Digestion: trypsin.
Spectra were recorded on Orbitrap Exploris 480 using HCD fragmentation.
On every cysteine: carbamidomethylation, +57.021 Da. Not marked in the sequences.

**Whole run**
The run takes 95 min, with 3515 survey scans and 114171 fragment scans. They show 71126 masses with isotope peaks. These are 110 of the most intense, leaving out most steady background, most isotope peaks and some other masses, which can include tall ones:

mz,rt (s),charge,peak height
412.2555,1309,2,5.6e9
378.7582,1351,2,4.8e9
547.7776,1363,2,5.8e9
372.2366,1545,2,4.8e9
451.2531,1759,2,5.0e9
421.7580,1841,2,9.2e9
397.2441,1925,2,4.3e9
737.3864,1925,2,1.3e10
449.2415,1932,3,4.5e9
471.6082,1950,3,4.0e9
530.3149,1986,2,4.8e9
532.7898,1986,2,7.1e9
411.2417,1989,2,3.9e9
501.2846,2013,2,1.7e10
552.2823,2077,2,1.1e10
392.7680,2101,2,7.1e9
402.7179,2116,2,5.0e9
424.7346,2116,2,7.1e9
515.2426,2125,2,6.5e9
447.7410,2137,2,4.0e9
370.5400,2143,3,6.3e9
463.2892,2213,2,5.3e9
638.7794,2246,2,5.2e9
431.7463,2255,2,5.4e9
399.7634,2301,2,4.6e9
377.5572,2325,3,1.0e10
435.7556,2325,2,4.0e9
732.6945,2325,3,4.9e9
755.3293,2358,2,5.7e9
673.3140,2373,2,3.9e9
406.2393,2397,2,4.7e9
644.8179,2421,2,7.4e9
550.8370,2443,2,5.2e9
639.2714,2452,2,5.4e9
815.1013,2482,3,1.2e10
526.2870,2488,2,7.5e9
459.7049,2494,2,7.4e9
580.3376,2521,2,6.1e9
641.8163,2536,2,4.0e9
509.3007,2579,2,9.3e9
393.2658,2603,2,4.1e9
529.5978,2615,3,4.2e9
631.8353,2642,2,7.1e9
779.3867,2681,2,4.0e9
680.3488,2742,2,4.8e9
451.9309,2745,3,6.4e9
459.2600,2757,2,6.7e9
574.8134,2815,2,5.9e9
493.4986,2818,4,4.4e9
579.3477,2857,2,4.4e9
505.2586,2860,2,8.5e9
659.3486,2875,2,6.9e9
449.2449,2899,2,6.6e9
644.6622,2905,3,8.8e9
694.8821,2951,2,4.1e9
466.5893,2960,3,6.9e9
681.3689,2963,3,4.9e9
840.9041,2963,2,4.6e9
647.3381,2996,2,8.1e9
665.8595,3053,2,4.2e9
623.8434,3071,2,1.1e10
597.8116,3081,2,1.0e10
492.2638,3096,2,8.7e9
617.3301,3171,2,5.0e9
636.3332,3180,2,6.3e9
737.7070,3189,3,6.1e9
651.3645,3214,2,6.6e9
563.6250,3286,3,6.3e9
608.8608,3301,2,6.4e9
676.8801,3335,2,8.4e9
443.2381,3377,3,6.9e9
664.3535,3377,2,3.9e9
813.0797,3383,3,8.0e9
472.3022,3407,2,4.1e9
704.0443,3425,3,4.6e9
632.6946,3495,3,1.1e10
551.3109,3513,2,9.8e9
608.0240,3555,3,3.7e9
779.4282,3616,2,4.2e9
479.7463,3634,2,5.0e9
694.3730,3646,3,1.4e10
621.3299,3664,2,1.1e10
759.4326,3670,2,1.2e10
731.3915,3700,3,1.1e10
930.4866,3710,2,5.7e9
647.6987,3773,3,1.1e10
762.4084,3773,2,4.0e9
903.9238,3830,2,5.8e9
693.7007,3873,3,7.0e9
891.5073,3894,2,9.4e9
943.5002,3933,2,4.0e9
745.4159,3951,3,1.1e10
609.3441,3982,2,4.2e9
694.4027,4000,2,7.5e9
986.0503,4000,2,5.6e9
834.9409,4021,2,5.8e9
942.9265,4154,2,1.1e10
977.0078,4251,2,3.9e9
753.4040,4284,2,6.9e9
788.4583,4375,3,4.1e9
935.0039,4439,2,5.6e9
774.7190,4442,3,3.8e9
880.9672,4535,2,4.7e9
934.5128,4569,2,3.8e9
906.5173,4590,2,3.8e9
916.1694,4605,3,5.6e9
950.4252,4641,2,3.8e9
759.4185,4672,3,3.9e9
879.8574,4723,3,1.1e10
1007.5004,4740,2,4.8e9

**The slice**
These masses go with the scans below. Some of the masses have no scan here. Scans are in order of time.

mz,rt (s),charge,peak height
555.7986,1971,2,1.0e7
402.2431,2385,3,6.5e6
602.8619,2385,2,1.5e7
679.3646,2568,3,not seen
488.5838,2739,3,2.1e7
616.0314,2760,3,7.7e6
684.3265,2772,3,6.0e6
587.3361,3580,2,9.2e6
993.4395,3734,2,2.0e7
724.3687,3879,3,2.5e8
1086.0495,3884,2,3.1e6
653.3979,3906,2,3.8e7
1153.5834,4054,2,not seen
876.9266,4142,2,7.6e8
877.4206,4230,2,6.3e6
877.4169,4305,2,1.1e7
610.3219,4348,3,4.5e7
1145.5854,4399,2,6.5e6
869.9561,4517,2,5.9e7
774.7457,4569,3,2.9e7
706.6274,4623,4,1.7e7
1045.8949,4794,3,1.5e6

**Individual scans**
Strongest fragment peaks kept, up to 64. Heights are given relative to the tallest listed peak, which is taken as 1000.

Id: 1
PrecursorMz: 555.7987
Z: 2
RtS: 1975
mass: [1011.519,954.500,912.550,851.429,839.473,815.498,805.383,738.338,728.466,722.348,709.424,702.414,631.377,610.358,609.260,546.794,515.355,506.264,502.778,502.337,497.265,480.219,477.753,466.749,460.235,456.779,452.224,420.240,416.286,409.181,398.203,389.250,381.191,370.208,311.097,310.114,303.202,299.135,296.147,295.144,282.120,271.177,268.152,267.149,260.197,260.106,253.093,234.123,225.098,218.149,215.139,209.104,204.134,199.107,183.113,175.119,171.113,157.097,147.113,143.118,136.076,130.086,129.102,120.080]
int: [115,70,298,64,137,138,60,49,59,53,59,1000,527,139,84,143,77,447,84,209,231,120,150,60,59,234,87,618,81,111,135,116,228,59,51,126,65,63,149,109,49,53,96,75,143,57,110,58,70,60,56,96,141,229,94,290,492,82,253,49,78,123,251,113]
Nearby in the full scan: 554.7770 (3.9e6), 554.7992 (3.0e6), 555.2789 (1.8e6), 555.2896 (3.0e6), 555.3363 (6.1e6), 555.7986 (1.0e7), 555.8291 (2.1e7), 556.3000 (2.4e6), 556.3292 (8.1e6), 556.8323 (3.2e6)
Likeliest peptide: VGDHAEITIR - high, 99%
Annotated peaks: a2 = 129.10, b2 = 157.10, y1 = 175.12, HA internal = 209.10, IT internal = 215.14, DH-CO internal = 225.10, DH internal = 253.09, y2-NH3 = 271.18, GDH internal = 310.11, y3 = 389.25, b4 = 409.18, y7^2 = 420.24, a5 = 452.22, y8^2 = 477.75, b5 = 480.22, y4 = 502.34, y9^2 = 506.26, precursor-H2O^2 = 546.79, b6 = 609.26, y5 = 631.38, y6 = 702.41, b7 = 722.35, b8-H2O = 805.38, y7 = 839.47, y8 = 954.50, y9 = 1011.52

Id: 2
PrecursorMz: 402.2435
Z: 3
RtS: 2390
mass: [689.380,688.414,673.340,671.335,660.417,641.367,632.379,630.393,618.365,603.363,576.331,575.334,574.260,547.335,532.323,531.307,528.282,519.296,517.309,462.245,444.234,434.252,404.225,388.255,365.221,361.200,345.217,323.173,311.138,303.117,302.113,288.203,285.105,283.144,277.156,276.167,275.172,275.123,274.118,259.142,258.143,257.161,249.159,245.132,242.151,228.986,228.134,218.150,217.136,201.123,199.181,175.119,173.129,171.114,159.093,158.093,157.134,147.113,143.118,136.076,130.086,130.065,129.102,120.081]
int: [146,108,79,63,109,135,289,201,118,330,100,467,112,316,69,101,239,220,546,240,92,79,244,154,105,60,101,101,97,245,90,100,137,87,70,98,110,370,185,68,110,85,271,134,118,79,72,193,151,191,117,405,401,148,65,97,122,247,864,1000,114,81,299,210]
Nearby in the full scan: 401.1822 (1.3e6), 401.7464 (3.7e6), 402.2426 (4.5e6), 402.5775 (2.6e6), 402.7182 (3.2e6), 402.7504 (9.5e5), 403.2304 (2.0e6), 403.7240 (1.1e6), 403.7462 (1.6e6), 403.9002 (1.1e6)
Likeliest peptide: RGFTLILQTR - high, 99%
Annotated peaks: immonium F = 120.08, y1-NH3 = 158.09, y1 = 175.12, y2-NH3 = 259.14, y2 = 276.17, b3 = 361.20, y3 = 404.23, a4 = 434.25, b4-H2O = 444.23, b4 = 462.25, y4 = 517.31, a5 = 547.34, b5 = 575.33, y5 = 630.39, a6 = 660.42, b6 = 688.41

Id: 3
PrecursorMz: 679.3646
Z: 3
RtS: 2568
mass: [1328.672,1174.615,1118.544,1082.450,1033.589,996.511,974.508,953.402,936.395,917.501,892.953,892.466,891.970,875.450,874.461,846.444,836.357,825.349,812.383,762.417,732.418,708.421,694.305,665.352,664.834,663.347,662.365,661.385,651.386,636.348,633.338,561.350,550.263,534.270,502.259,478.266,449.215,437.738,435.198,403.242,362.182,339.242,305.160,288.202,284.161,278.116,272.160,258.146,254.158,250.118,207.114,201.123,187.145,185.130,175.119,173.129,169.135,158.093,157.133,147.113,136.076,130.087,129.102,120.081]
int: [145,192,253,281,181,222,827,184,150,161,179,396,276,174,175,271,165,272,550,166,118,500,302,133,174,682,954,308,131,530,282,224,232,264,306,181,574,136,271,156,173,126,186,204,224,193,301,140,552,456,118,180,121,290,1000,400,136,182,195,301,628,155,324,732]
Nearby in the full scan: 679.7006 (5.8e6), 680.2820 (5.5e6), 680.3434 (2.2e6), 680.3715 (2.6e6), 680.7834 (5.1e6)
Likeliest peptide: PRPPIFPLEEGEERELK - medium, 80%; or something else - very low, 20%
Annotated peaks: immonium F = 120.08, y1-H2O = 129.10, y1-NH3 = 130.09, y1 = 147.11, b2 = 254.16, b7^2 = 403.24, b5 = 561.35, y11^2 = 664.83, b6 = 708.42, y15^2 = 891.97, y15^2 13C = 892.47, y9 = 1118.54, y11 = 1328.67

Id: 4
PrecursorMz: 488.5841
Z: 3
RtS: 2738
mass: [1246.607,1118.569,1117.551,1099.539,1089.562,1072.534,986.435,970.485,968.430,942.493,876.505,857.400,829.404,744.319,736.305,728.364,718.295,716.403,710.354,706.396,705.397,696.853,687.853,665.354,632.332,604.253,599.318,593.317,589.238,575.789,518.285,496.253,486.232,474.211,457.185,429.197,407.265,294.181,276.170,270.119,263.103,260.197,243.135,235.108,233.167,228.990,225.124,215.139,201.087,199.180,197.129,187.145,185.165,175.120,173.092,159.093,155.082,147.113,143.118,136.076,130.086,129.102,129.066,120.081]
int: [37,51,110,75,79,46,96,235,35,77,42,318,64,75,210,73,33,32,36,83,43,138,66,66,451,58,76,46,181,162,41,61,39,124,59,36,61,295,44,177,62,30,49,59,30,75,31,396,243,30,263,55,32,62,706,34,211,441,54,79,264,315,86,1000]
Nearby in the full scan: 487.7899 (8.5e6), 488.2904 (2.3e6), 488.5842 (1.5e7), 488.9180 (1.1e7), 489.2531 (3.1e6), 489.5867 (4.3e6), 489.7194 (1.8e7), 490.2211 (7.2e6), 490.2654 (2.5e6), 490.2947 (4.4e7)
Likeliest peptide: AEIDRVDEELFK - high, 99%
Annotated peaks: immonium F = 120.08, y1-H2O = 129.10, y1-NH3 = 130.09, y1 = 147.11, a2 = 173.09, b2 = 201.09, EI-CO internal = 215.14, EI-H2O internal = 225.12, EI internal = 243.14, y2-H2O = 276.17, y2 = 294.18, y3 = 407.27, b4 = 429.20, DRVD internal = 486.23, y9^2 = 575.79, y10^2 = 632.33, y5 = 665.35, y11-H2O^2 = 687.85, y11^2 = 696.85

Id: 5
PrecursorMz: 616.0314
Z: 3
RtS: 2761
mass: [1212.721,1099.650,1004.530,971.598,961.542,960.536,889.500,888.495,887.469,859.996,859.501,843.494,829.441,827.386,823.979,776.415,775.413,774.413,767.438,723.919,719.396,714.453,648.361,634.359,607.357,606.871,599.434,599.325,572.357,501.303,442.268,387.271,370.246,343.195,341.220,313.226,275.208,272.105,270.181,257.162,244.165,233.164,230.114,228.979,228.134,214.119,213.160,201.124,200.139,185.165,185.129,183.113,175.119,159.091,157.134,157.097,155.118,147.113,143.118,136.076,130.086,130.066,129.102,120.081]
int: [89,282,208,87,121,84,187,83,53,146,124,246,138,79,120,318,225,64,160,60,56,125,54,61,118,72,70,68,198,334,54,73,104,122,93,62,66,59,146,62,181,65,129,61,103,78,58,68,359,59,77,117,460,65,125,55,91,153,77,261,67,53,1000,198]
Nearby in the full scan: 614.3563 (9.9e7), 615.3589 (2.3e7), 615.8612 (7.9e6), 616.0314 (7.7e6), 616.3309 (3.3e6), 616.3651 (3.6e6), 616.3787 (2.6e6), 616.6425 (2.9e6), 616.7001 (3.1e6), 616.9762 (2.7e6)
Likeliest peptide: KAISSFIGAKEDLVVIR - high, 99%
Annotated peaks: immonium F = 120.08, y1 = 175.12, b2-NH3 = 183.11, b2 = 200.14, GAK internal = 257.16, b3 = 313.23, y3-NH3 = 370.25, y3 = 387.27, y5 = 599.43, y11^2 = 606.87, b6 = 634.36, y6 = 714.45, y13^2 = 723.92, y14^2 = 767.44, y15^2 = 823.98, y7 = 843.49, y16^2 = 859.50, y16^2 13C = 860.00, y8 = 971.60, y10 = 1099.65, y11 = 1212.72

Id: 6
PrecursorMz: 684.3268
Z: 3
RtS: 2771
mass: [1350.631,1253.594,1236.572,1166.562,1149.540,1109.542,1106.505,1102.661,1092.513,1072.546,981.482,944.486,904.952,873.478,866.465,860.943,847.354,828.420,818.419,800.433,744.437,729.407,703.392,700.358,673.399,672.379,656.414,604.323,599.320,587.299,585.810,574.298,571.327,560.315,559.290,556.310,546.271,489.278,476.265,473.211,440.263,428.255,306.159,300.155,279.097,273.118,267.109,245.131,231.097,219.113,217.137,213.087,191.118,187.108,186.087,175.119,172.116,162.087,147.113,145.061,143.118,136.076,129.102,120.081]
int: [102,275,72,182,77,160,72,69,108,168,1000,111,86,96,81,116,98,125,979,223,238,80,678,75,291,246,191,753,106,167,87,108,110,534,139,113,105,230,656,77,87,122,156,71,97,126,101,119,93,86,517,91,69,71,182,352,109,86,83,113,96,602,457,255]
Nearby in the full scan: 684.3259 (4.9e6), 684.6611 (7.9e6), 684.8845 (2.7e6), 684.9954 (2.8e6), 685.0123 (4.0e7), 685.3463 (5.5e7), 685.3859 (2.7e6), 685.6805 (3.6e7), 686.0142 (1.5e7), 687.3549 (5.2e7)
Likeliest peptide: TYHAWGMTETEAIATVNR - fairly high, 90%
Annotated peaks: immonium Y = 136.08, y1 = 175.12, b4 = 473.21, y4 = 489.28, y5 = 560.32, y6 = 673.40, y7 = 744.44, b7 = 847.35, y8 = 873.48

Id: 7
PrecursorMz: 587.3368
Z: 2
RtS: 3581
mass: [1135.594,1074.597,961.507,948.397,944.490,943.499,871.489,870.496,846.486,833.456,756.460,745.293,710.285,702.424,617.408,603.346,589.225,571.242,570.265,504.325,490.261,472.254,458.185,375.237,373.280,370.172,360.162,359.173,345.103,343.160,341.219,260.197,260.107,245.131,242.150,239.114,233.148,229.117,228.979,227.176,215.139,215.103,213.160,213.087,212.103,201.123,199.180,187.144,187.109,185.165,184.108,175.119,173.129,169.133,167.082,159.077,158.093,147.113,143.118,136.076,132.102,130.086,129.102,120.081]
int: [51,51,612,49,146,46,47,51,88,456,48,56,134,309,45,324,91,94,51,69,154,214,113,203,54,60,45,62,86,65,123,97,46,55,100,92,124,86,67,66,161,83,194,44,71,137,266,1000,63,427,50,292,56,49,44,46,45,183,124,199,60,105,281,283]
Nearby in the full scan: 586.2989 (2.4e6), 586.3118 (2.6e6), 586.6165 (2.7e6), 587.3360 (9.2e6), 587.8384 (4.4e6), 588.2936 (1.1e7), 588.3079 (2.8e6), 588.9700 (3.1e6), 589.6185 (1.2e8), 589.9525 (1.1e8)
Likeliest peptide: VIQMVLDSLR - high, 99%
Annotated peaks: y1-NH3 = 158.09, y1 = 175.12, a2 = 185.17, b2 = 213.16, b3 = 341.22, QMV internal = 359.17, y3 = 375.24, b4 = 472.25, y4 = 490.26, y5 = 603.35, y7 = 833.46, y8-H2O = 943.50, y8-NH3 = 944.49, y8 = 961.51, y9 = 1074.60

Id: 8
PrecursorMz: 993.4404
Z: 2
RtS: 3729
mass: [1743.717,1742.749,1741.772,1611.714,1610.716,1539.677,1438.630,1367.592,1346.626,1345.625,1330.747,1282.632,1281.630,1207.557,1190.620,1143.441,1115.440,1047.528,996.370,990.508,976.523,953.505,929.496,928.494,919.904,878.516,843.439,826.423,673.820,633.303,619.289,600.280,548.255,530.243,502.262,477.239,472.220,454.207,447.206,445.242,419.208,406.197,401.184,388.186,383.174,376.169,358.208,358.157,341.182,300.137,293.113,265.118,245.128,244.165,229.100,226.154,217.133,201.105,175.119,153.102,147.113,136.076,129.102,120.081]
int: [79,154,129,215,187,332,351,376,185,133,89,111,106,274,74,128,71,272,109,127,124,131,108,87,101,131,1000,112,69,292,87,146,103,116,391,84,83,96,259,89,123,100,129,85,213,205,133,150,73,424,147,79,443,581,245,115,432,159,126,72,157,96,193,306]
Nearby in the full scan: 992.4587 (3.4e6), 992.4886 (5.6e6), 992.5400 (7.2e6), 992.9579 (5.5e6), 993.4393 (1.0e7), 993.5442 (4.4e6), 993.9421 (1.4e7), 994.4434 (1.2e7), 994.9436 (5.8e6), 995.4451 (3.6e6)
Likeliest peptide: FPMATACCGFPLMGSNPK - high, 99%
Annotated peaks: immonium F = 120.08, y1-H2O = 129.10, y1 = 147.11, PM-CO internal = 201.11, a2 = 217.13, y2-H2O = 226.15, PM internal = 229.10, y2 = 244.17, b2 = 245.13, PMA internal = 300.14, y3-NH3 = 341.18, b3-H2O = 358.16, y3 = 358.21, b3 = 376.17, PMAT internal = 401.18, a4 = 419.21, y4 = 445.24, b4 = 447.21, PMATA internal = 472.22, y5 = 502.26, b5-H2O = 530.24, b5 = 548.26, PLMGSN internal = 600.28, b6 = 619.29, y6 = 633.30, y8 = 843.44, y17^2 = 919.90, y9 = 990.51, b9 = 996.37, y10 = 1047.53, a10 = 1115.44, b10 = 1143.44, y11 = 1207.56, y12 = 1367.59, y13 = 1438.63, y14 = 1539.68, y15 = 1610.72, y15 13C = 1611.71

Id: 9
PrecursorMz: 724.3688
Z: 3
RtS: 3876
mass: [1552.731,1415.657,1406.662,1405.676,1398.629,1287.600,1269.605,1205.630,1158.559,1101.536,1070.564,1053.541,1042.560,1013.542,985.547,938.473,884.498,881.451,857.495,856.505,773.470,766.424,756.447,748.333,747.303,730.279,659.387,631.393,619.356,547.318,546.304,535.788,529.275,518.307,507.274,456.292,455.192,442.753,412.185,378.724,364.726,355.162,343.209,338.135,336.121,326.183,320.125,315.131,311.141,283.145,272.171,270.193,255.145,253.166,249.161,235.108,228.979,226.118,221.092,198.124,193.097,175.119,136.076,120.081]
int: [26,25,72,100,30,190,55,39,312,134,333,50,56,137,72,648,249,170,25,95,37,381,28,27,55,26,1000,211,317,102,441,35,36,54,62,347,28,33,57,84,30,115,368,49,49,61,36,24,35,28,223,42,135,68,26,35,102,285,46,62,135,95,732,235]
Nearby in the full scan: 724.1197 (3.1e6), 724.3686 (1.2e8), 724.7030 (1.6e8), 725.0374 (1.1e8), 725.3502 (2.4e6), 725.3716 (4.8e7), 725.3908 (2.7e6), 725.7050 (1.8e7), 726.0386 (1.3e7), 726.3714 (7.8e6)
Likeliest peptide: LRFELPQEGYGDFYIAPR - high, 99%
Annotated peaks: immonium F = 120.08, immonium Y = 136.08, y1 = 175.12, GY-CO internal = 193.10, PQ-CO internal = 198.12, GY internal = 221.09, PQ internal = 226.12, b2-NH3 = 253.17, y2-NH3 = 255.15, b2 = 270.19, y2 = 272.17, FY-CO internal = 283.15, FY internal = 311.14, QEG internal = 315.13, GDF internal = 320.13, y3-NH3 = 326.18, YGD internal = 336.12, y3 = 343.21, PQE internal = 355.16, b6^2 = 378.72, PQEG internal = 412.19, b7^2 = 442.75, y4 = 456.29, b8^2 = 507.27, a4 = 518.31, b4-NH3 = 529.28, b9^2 = 535.79, b4 = 546.30, y5 = 619.36, a5 = 631.39, b5 = 659.39, b6 = 756.45, y6 = 766.42, a7 = 856.51, y7 = 881.45, b7 = 884.50, y8 = 938.47, a8 = 985.55, b8 = 1013.54, b9-NH3 = 1053.54, b9 = 1070.56, y9 = 1101.54, y10 = 1158.56, y11 = 1287.60, y12-NH3 = 1398.63, b12 = 1405.68, y12 = 1415.66, b13 = 1552.73

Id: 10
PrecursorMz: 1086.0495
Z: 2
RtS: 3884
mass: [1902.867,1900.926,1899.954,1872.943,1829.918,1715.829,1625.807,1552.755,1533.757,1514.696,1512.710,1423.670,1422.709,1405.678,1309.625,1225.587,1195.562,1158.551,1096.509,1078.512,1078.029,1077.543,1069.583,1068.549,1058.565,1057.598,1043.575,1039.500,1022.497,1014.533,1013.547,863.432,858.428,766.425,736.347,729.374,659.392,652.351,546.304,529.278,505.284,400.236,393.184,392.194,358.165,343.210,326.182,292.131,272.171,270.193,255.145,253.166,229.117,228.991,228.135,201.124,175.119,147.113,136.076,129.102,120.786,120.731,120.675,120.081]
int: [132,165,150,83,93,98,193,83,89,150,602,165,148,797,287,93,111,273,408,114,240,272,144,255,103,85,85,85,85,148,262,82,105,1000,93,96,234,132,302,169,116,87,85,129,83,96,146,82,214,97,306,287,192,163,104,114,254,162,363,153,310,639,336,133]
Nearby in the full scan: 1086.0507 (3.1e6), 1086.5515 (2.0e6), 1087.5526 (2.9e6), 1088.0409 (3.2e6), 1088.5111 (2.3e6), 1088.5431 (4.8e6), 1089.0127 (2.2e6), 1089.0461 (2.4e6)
Same neutral mass as scan 9, in a different charge state and at about the same time. The peaks in common include that scan's b8, b12, b13, y1, y2, y3, y6 and y10.
Likeliest peptide: LRFELPQEGYGDFYIAPR - high, 99%
Annotated peaks: immonium F = 120.08, immonium Y = 136.08, y1 = 175.12, b2-NH3 = 253.17, y2-NH3 = 255.15, b2 = 270.19, y2 = 272.17, y3-NH3 = 326.18, y3 = 343.21, b3-NH3 = 400.24, b4-NH3 = 529.28, b4 = 546.30, b5 = 659.39, y6 = 766.43, y7-H2O = 863.43, b8 = 1013.55, precursor-NH3^2 = 1077.54, y10 = 1158.55, b12 = 1405.68, y13 = 1512.71, b13 = 1552.76, y14 = 1625.81, b14 = 1715.83, b16 = 1899.95
Probably co-isolated: VEETYQLNVGGNTDFLNMK/2 at m/z 1086.52, with y1 = 147.11, b2 = 229.12, y3 = 392.19, y4 = 505.28, y5 = 652.35, y10 = 1096.51, y12 = 1309.63, y13 = 1422.71

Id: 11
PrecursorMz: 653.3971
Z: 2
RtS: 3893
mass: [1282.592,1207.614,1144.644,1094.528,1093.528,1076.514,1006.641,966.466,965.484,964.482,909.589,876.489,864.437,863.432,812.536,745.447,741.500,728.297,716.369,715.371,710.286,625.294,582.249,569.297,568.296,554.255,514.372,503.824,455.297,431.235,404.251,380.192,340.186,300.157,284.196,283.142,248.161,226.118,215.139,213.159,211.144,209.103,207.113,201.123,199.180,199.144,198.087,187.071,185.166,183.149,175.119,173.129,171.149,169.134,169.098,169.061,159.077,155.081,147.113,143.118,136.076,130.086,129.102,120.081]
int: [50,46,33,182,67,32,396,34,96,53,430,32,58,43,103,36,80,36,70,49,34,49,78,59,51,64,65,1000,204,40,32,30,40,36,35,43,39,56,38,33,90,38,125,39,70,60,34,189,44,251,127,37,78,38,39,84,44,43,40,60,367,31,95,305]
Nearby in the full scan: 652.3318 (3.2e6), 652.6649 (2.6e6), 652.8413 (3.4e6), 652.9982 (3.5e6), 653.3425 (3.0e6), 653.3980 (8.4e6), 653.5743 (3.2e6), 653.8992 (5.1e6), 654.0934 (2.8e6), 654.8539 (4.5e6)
Likeliest peptide: unknown

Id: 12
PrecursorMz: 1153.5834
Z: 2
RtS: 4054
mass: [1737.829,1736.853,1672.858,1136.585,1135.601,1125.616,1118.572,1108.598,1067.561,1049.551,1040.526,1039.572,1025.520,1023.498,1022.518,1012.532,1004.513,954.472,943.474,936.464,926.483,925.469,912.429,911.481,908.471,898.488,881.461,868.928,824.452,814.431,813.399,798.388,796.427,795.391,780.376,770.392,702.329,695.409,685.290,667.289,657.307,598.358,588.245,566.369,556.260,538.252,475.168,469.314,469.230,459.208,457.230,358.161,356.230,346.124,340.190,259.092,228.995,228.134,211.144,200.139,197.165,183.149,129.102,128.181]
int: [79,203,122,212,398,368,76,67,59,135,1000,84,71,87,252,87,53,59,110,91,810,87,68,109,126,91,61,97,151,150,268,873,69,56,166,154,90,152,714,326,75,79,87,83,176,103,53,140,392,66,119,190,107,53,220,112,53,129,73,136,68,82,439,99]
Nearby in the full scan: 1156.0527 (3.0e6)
Likeliest peptide: EEVVIPAGDTGM(+15.99)TAGPILSTFGK - very low, 30%; or something else - medium, 70%
Annotated peaks: y1-H2O = 129.10, b2 = 259.09, b3 = 358.16, b4 = 457.23, y18^2 = 868.93, y19^2 = 925.47, y18-CH4SO = 1672.86, y18 = 1736.85

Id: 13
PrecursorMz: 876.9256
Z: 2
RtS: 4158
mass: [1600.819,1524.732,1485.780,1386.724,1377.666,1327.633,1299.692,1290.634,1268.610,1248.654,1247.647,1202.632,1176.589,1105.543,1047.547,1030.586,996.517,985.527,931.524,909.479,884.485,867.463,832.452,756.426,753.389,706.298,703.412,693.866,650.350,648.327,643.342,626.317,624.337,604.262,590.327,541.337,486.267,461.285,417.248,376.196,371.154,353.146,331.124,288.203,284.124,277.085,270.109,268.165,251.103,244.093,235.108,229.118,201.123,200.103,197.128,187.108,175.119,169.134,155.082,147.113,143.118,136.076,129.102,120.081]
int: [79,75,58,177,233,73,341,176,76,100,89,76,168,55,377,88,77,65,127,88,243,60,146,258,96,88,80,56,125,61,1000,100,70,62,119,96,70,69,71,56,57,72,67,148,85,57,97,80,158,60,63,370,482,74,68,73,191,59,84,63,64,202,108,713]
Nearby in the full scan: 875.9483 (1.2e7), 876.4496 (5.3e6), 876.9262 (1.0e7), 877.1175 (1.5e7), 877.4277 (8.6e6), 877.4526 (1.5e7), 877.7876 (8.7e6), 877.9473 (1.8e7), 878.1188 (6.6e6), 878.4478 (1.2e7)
Likeliest peptide: DIFSNEYQIPEELR - high, 99%
Annotated peaks: immonium F = 120.08, immonium Y = 136.08, y1 = 175.12, a2 = 201.12, b2 = 229.12, FS internal = 235.11, NE internal = 244.09, y2 = 288.20, SNE internal = 331.12, y3 = 417.25, y5-NH3 = 626.32, y5 = 643.34, b6 = 706.30, y6 = 756.43, y7-NH3 = 867.46, y7 = 884.49, y8 = 1047.55, y9 = 1176.59, y10 = 1290.63, y11 = 1377.67, y12 = 1524.73
Probably co-isolated: IDVEM(+15.99)LAQIDVSPGDVVEIEGTRK/3 at m/z 877.12, with y1 = 147.11, y4 = 461.29, y5 = 590.33, b5 = 604.26, y6 = 703.41, y7 = 832.45, y8 = 931.52, y9 = 1030.59, y11 = 1202.63, y12 = 1299.69, y13 = 1386.72, y15 = 1600.82

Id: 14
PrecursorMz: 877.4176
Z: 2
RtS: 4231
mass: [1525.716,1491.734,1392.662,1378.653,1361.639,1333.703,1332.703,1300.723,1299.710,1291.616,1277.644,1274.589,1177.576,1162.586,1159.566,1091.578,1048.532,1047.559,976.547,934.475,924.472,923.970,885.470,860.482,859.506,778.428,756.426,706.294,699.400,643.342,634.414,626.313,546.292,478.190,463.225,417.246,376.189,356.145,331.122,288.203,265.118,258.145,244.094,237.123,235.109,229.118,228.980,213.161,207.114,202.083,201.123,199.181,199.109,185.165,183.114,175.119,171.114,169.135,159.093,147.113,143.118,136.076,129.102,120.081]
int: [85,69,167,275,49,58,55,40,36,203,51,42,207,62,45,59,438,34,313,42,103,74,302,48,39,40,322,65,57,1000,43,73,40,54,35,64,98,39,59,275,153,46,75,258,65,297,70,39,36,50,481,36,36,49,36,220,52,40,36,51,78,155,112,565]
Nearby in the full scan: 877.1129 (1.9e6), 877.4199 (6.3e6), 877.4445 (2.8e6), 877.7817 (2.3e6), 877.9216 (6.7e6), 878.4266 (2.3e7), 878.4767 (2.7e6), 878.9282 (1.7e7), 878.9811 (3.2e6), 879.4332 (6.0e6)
Against scan 13, the neutral mass is about 0.98 Da heavier. Shared peaks include that scan's b2, y1, y2, y3, y5 and y6. Moved by the same mass: that scan's y7 to 885.47, y8 to 1048.53, y9 to 1177.58, y10 to 1291.62, y11 to 1378.65.
Likeliest peptide: DIFSNEYQ(+0.98)IPEELR - high, 99%
Annotated peaks: immonium F = 120.08, immonium Y = 136.08, y1 = 175.12, a2 = 201.12, SN internal = 202.08, FS-CO internal = 207.11, b2 = 229.12, FS internal = 235.11, NE internal = 244.09, y2 = 288.20, PEE internal = 356.15, b3 = 376.19, y3 = 417.25, y4 = 546.29, y5-NH3 = 626.31, y5 = 643.34, y6 = 756.43, y7 = 885.47, y8 = 1048.53, y9-H2O = 1159.57, y9 = 1177.58, y10-NH3 = 1274.59, y10 = 1291.62, y11 = 1378.65, y12 = 1525.72

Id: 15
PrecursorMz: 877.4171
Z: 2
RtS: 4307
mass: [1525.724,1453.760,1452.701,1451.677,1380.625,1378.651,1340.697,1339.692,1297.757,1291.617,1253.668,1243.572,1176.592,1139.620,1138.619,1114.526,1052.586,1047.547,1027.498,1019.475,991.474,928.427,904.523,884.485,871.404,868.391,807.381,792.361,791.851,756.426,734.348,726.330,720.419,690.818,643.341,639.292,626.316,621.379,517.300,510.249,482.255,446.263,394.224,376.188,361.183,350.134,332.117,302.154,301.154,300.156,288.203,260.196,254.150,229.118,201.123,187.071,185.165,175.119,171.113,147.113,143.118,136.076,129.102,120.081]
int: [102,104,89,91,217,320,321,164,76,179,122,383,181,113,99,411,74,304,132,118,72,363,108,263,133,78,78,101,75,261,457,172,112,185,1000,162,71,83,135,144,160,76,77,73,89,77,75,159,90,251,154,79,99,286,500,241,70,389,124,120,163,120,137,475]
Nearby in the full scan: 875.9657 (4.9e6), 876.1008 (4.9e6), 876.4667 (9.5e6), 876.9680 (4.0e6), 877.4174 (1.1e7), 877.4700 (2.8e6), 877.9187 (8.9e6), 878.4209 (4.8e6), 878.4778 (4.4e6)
Same precursor as scan 14. A modification may sit on another residue here, which would move the fragments between the two sites. The peaks in common include scan 14's b3, y1, y2, y5, y6, y10, y11 and y12.
Likeliest peptide: DIFSN(+0.98)EYQIPEELR - high, 99%
Annotated peaks: immonium F = 120.08, immonium Y = 136.08, y1 = 175.12, a2 = 201.12, b2 = 229.12, y2 = 288.20, FSN(+0.98) internal = 350.13, b3 = 376.19, y5-NH3 = 626.32, y5 = 643.34, y6 = 756.43, y7 = 884.49, y8 = 1047.55, y9 = 1176.59, y10 = 1291.62, y11 = 1378.65, y12 = 1525.72

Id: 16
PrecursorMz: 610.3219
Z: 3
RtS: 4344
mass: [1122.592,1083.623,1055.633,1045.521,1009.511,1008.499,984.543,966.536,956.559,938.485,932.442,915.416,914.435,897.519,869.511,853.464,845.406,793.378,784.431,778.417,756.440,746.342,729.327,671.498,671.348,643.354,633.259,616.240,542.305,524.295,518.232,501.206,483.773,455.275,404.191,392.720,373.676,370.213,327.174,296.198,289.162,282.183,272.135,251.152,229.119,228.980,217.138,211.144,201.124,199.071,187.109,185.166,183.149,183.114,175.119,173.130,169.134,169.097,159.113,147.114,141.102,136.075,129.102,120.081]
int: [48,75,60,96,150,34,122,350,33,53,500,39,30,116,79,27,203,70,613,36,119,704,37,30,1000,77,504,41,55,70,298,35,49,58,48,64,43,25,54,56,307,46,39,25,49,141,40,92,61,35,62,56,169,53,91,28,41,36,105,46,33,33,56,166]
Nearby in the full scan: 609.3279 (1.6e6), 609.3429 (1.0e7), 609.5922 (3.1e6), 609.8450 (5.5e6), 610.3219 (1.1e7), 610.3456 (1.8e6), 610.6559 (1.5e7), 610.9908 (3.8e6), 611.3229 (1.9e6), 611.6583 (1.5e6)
Likeliest peptide: RNALSEILSVLN(+0.98)NDNR - high, 98%
Annotated peaks: SV-CO internal = 159.11, SV-H2O internal = 169.10, LS-CO internal = 173.13, y1 = 175.12, LS-H2O internal = 183.11, SV internal = 187.11, LS internal = 201.12, LN(+0.98) internal = 229.12, y2-NH3 = 272.14, y2 = 289.16, b6-H2O^2 = 327.17, y6^2 = 373.68, b7^2 = 392.72, y3 = 404.19, b4 = 455.28, b9-H2O^2 = 483.77, y4-NH3 = 501.21, y4 = 518.23, b5-H2O = 524.30, b5 = 542.31, y5-NH3 = 616.24, y5 = 633.26, a6 = 643.35, b6 = 671.35, y6 = 746.34, a7 = 756.44, b7 = 784.43, y7 = 845.41, b8 = 897.52, y8-H2O = 914.44, y8-NH3 = 915.42, y8 = 932.44, a9 = 956.56, b9-H2O = 966.54, b9 = 984.54, y9 = 1045.52, b10 = 1083.62

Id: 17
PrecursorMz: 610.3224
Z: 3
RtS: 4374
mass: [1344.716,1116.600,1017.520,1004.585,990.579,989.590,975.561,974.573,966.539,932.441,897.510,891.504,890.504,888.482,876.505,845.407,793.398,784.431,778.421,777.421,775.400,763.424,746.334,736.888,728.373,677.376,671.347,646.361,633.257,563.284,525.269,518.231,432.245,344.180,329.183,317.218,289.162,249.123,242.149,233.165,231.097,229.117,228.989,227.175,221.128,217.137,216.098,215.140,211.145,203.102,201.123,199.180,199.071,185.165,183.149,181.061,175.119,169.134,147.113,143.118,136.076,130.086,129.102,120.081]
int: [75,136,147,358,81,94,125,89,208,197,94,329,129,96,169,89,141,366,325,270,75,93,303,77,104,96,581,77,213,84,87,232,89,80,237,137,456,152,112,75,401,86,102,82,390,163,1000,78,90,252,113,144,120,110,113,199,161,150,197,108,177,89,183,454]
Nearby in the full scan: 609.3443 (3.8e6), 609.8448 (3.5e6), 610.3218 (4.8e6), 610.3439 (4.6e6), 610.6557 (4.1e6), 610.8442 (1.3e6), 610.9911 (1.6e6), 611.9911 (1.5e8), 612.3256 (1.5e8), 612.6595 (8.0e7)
Same precursor as scan 16 and at about the same time. Recurring here: that scan's b8, y1, y2, y4, y5, y6, y7 and y8.
Likeliest peptide: RNALSEILSVLN(+0.98)NDNR - high, 98%
Annotated peaks: y1 = 175.12, y2 = 289.16, y4 = 518.23, y5 = 633.26, b6 = 671.35, y6 = 746.33, b7 = 784.43, y7 = 845.41, b8 = 897.51, y8 = 932.44, b9-H2O = 966.54

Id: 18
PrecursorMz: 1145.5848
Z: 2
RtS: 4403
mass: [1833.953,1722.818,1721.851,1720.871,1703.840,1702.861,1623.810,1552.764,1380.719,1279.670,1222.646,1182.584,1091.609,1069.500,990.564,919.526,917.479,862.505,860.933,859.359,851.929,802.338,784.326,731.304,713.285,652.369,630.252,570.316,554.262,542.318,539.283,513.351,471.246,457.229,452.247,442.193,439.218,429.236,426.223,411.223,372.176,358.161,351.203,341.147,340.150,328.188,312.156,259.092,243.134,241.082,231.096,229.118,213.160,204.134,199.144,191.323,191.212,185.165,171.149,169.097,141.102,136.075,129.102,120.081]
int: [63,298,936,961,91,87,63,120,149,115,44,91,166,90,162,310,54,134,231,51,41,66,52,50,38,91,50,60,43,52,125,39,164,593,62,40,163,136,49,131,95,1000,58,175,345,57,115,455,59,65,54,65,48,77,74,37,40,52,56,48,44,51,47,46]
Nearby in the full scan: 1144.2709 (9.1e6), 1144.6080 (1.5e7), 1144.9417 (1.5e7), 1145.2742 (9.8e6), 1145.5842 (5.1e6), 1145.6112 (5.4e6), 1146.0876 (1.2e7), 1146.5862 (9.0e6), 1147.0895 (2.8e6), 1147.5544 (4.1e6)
Likeliest peptide: EEVVIPAGDTGMTAGPILSTFGK - high, 99%
Annotated peaks: immonium F = 120.08, y1-H2O = 129.10, PA-CO internal = 141.10, PA internal = 169.10, VV-CO internal = 171.15, VI-CO internal = 185.17, VV internal = 199.14, y2 = 204.13, VI internal = 213.16, EV internal = 229.12, a2 = 231.10, b2-H2O = 241.08, b2 = 259.09, EVV internal = 328.19, b3-H2O = 340.15, PAGD internal = 341.15, y3 = 351.20, b3 = 358.16, a4 = 429.24, b4-H2O = 439.22, PAGDT internal = 442.19, y4 = 452.25, b4 = 457.23, y5 = 539.28, a5 = 542.32, b5 = 570.32, y6 = 652.37, y18-H2O^2 = 851.93, y18^2 = 860.93, y8 = 862.51, y19^2 = 917.48, y9 = 919.53, y10 = 990.56, y11 = 1091.61, y12 = 1222.65, y13 = 1279.67, y14 = 1380.72, y16 = 1552.76, y17 = 1623.81, y18-H2O = 1702.86, y18-NH3 = 1703.84, y18 = 1720.87, y19 = 1833.95

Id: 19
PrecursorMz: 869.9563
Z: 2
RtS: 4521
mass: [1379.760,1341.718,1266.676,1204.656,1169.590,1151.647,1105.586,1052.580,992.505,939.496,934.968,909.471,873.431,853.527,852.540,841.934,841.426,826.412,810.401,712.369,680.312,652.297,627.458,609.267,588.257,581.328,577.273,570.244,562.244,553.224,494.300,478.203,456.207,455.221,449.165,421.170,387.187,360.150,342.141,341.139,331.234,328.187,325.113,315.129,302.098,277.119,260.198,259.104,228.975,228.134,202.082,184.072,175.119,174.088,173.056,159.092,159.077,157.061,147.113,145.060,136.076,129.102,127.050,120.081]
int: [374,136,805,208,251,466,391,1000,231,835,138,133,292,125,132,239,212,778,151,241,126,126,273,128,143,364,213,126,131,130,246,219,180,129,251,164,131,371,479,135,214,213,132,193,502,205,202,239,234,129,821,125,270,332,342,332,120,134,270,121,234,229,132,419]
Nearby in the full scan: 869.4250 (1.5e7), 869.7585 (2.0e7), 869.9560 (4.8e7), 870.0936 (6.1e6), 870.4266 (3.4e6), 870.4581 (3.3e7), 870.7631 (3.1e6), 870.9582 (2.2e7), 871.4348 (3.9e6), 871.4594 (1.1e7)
Likeliest peptide: NSGTLDVLINMSYALK - high, 99%
Annotated peaks: SG-H2O internal = 127.05, y1-H2O = 129.10, immonium Y = 136.08, SG internal = 145.06, y1 = 147.11, GT internal = 159.08, a2 = 174.09, b2-H2O = 184.07, b2 = 202.08, IN internal = 228.13, b3 = 259.10, y2 = 260.20, LDV internal = 328.19, y3 = 331.23, b4-H2O = 342.14, b4 = 360.15, GTLD internal = 387.19, b5-H2O = 455.22, b5-NH3 = 456.21, y4 = 494.30, y5 = 581.33, b6 = 588.26, y6 = 712.37, y7 = 826.41, y8 = 939.50, y9 = 1052.58, y10 = 1151.65, y11 = 1266.68, y12 = 1379.76

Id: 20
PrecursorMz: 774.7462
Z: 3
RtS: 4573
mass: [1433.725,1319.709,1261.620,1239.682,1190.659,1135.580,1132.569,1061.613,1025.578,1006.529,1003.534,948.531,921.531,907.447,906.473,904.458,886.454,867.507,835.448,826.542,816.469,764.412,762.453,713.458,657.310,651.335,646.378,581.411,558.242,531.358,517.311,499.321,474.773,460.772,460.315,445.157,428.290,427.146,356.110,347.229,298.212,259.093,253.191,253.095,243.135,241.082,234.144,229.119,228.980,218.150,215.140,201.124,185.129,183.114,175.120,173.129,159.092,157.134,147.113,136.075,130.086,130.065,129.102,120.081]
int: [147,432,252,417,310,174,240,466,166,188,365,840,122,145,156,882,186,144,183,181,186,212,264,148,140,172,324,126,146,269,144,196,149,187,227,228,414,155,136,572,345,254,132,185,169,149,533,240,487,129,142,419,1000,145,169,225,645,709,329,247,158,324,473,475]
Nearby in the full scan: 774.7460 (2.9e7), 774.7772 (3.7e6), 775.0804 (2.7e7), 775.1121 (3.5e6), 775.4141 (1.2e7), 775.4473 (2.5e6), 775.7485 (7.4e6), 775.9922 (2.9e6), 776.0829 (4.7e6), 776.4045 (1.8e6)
Likeliest peptide: unassigned

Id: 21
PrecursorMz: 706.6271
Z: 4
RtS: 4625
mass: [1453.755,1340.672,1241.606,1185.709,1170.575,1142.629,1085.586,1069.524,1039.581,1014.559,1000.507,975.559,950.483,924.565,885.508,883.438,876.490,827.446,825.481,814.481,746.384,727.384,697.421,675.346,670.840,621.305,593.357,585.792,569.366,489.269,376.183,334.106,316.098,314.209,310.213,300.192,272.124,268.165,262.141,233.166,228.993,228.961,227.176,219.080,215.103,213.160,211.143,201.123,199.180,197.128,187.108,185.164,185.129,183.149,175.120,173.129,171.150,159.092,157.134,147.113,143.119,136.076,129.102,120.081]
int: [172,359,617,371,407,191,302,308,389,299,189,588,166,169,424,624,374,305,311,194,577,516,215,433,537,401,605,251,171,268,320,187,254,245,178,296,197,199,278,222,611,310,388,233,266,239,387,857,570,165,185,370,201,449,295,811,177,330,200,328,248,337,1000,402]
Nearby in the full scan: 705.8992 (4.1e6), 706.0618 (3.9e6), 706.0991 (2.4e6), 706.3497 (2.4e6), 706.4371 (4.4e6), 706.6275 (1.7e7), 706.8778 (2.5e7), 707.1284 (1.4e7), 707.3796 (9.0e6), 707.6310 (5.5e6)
Likeliest peptide: VKDLLQAGVDMSLLVATWHAWINDK - high, 99%
Annotated peaks: y1-H2O = 129.10, y1 = 147.11, immonium W = 159.09, b2-NH3 = 211.14, y2 = 262.14, GVD internal = 272.12, SLL internal = 314.21, DMS-H2O internal = 316.10, DMS internal = 334.11, y3 = 376.18, y4 = 489.27, b5 = 569.37, y9^2 = 585.79, y10^2 = 621.31, y11^2 = 670.84, y5 = 675.35, b6 = 697.42, y12^2 = 727.38, y6 = 746.38, b8 = 825.48, y14^2 = 827.45, y7 = 883.44, b9 = 924.57, y16^2 = 950.48, b10 = 1039.58, y8 = 1069.52, y9 = 1170.58, y10 = 1241.61, y11 = 1340.67, y12 = 1453.76

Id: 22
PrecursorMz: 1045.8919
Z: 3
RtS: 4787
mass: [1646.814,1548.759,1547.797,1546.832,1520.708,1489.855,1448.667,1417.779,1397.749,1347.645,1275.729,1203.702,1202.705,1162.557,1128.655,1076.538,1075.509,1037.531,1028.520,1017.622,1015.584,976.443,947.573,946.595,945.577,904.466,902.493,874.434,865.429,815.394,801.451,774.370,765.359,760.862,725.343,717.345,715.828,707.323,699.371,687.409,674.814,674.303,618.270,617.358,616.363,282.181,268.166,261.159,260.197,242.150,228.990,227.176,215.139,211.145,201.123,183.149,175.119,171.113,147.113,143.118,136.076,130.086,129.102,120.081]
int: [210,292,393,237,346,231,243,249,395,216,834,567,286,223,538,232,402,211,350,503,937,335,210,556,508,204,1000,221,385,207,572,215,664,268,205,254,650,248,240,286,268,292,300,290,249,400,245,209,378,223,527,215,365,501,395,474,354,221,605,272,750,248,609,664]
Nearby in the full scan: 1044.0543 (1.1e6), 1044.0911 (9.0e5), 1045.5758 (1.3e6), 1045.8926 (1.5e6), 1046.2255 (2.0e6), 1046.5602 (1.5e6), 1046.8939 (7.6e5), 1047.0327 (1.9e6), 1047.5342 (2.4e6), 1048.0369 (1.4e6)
Likeliest peptide: KNNFLDENVSDATVVTLFLLTNANELLK - high, 99%
Annotated peaks: immonium F = 120.08, y1-H2O = 129.10, y1-NH3 = 130.09, y1 = 147.11, y2 = 260.20, y5 = 616.36, b12^2 = 674.30, y6 = 687.41, b13-H2O^2 = 715.83, b14-H2O^2 = 765.36, b14^2 = 774.37, y7 = 801.45, b15-NH3^2 = 815.39, b16-H2O^2 = 865.43, b16^2 = 874.43, y8 = 902.49, y9 = 1015.58, y10 = 1128.66, y11 = 1275.73, b13 = 1448.67, y13 = 1489.86, b15 = 1646.81

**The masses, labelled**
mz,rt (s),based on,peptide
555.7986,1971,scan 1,VGDHAEITIR
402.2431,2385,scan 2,RGFTLILQTR
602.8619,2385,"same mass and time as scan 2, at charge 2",RGFTLILQTR
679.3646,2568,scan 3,PRPPIFPLEEGEERELK (uncertain)
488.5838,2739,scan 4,AEIDRVDEELFK
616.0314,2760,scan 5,KAISSFIGAKEDLVVIR
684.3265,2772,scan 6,TYHAWGMTETEAIATVNR
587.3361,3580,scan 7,VIQMVLDSLR
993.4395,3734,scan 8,FPMATACCGFPLMGSNPK
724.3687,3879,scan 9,LRFELPQEGYGDFYIAPR
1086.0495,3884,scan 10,LRFELPQEGYGDFYIAPR
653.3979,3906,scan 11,unknown
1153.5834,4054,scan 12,EEVVIPAGDTGM(+15.99)TAGPILSTFGK (only a guess)
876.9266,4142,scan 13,DIFSNEYQIPEELR
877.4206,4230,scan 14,DIFSNEYQ(+0.98)IPEELR
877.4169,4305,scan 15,DIFSN(+0.98)EYQIPEELR
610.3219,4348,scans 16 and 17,RNALSEILSVLN(+0.98)NDNR
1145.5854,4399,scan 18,EEVVIPAGDTGMTAGPILSTFGK
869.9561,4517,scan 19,NSGTLDVLINMSYALK
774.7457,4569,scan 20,unknown
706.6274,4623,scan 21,VKDLLQAGVDMSLLVATWHAWINDK
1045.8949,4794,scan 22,KNNFLDENVSDATVVTLFLLTNANELLK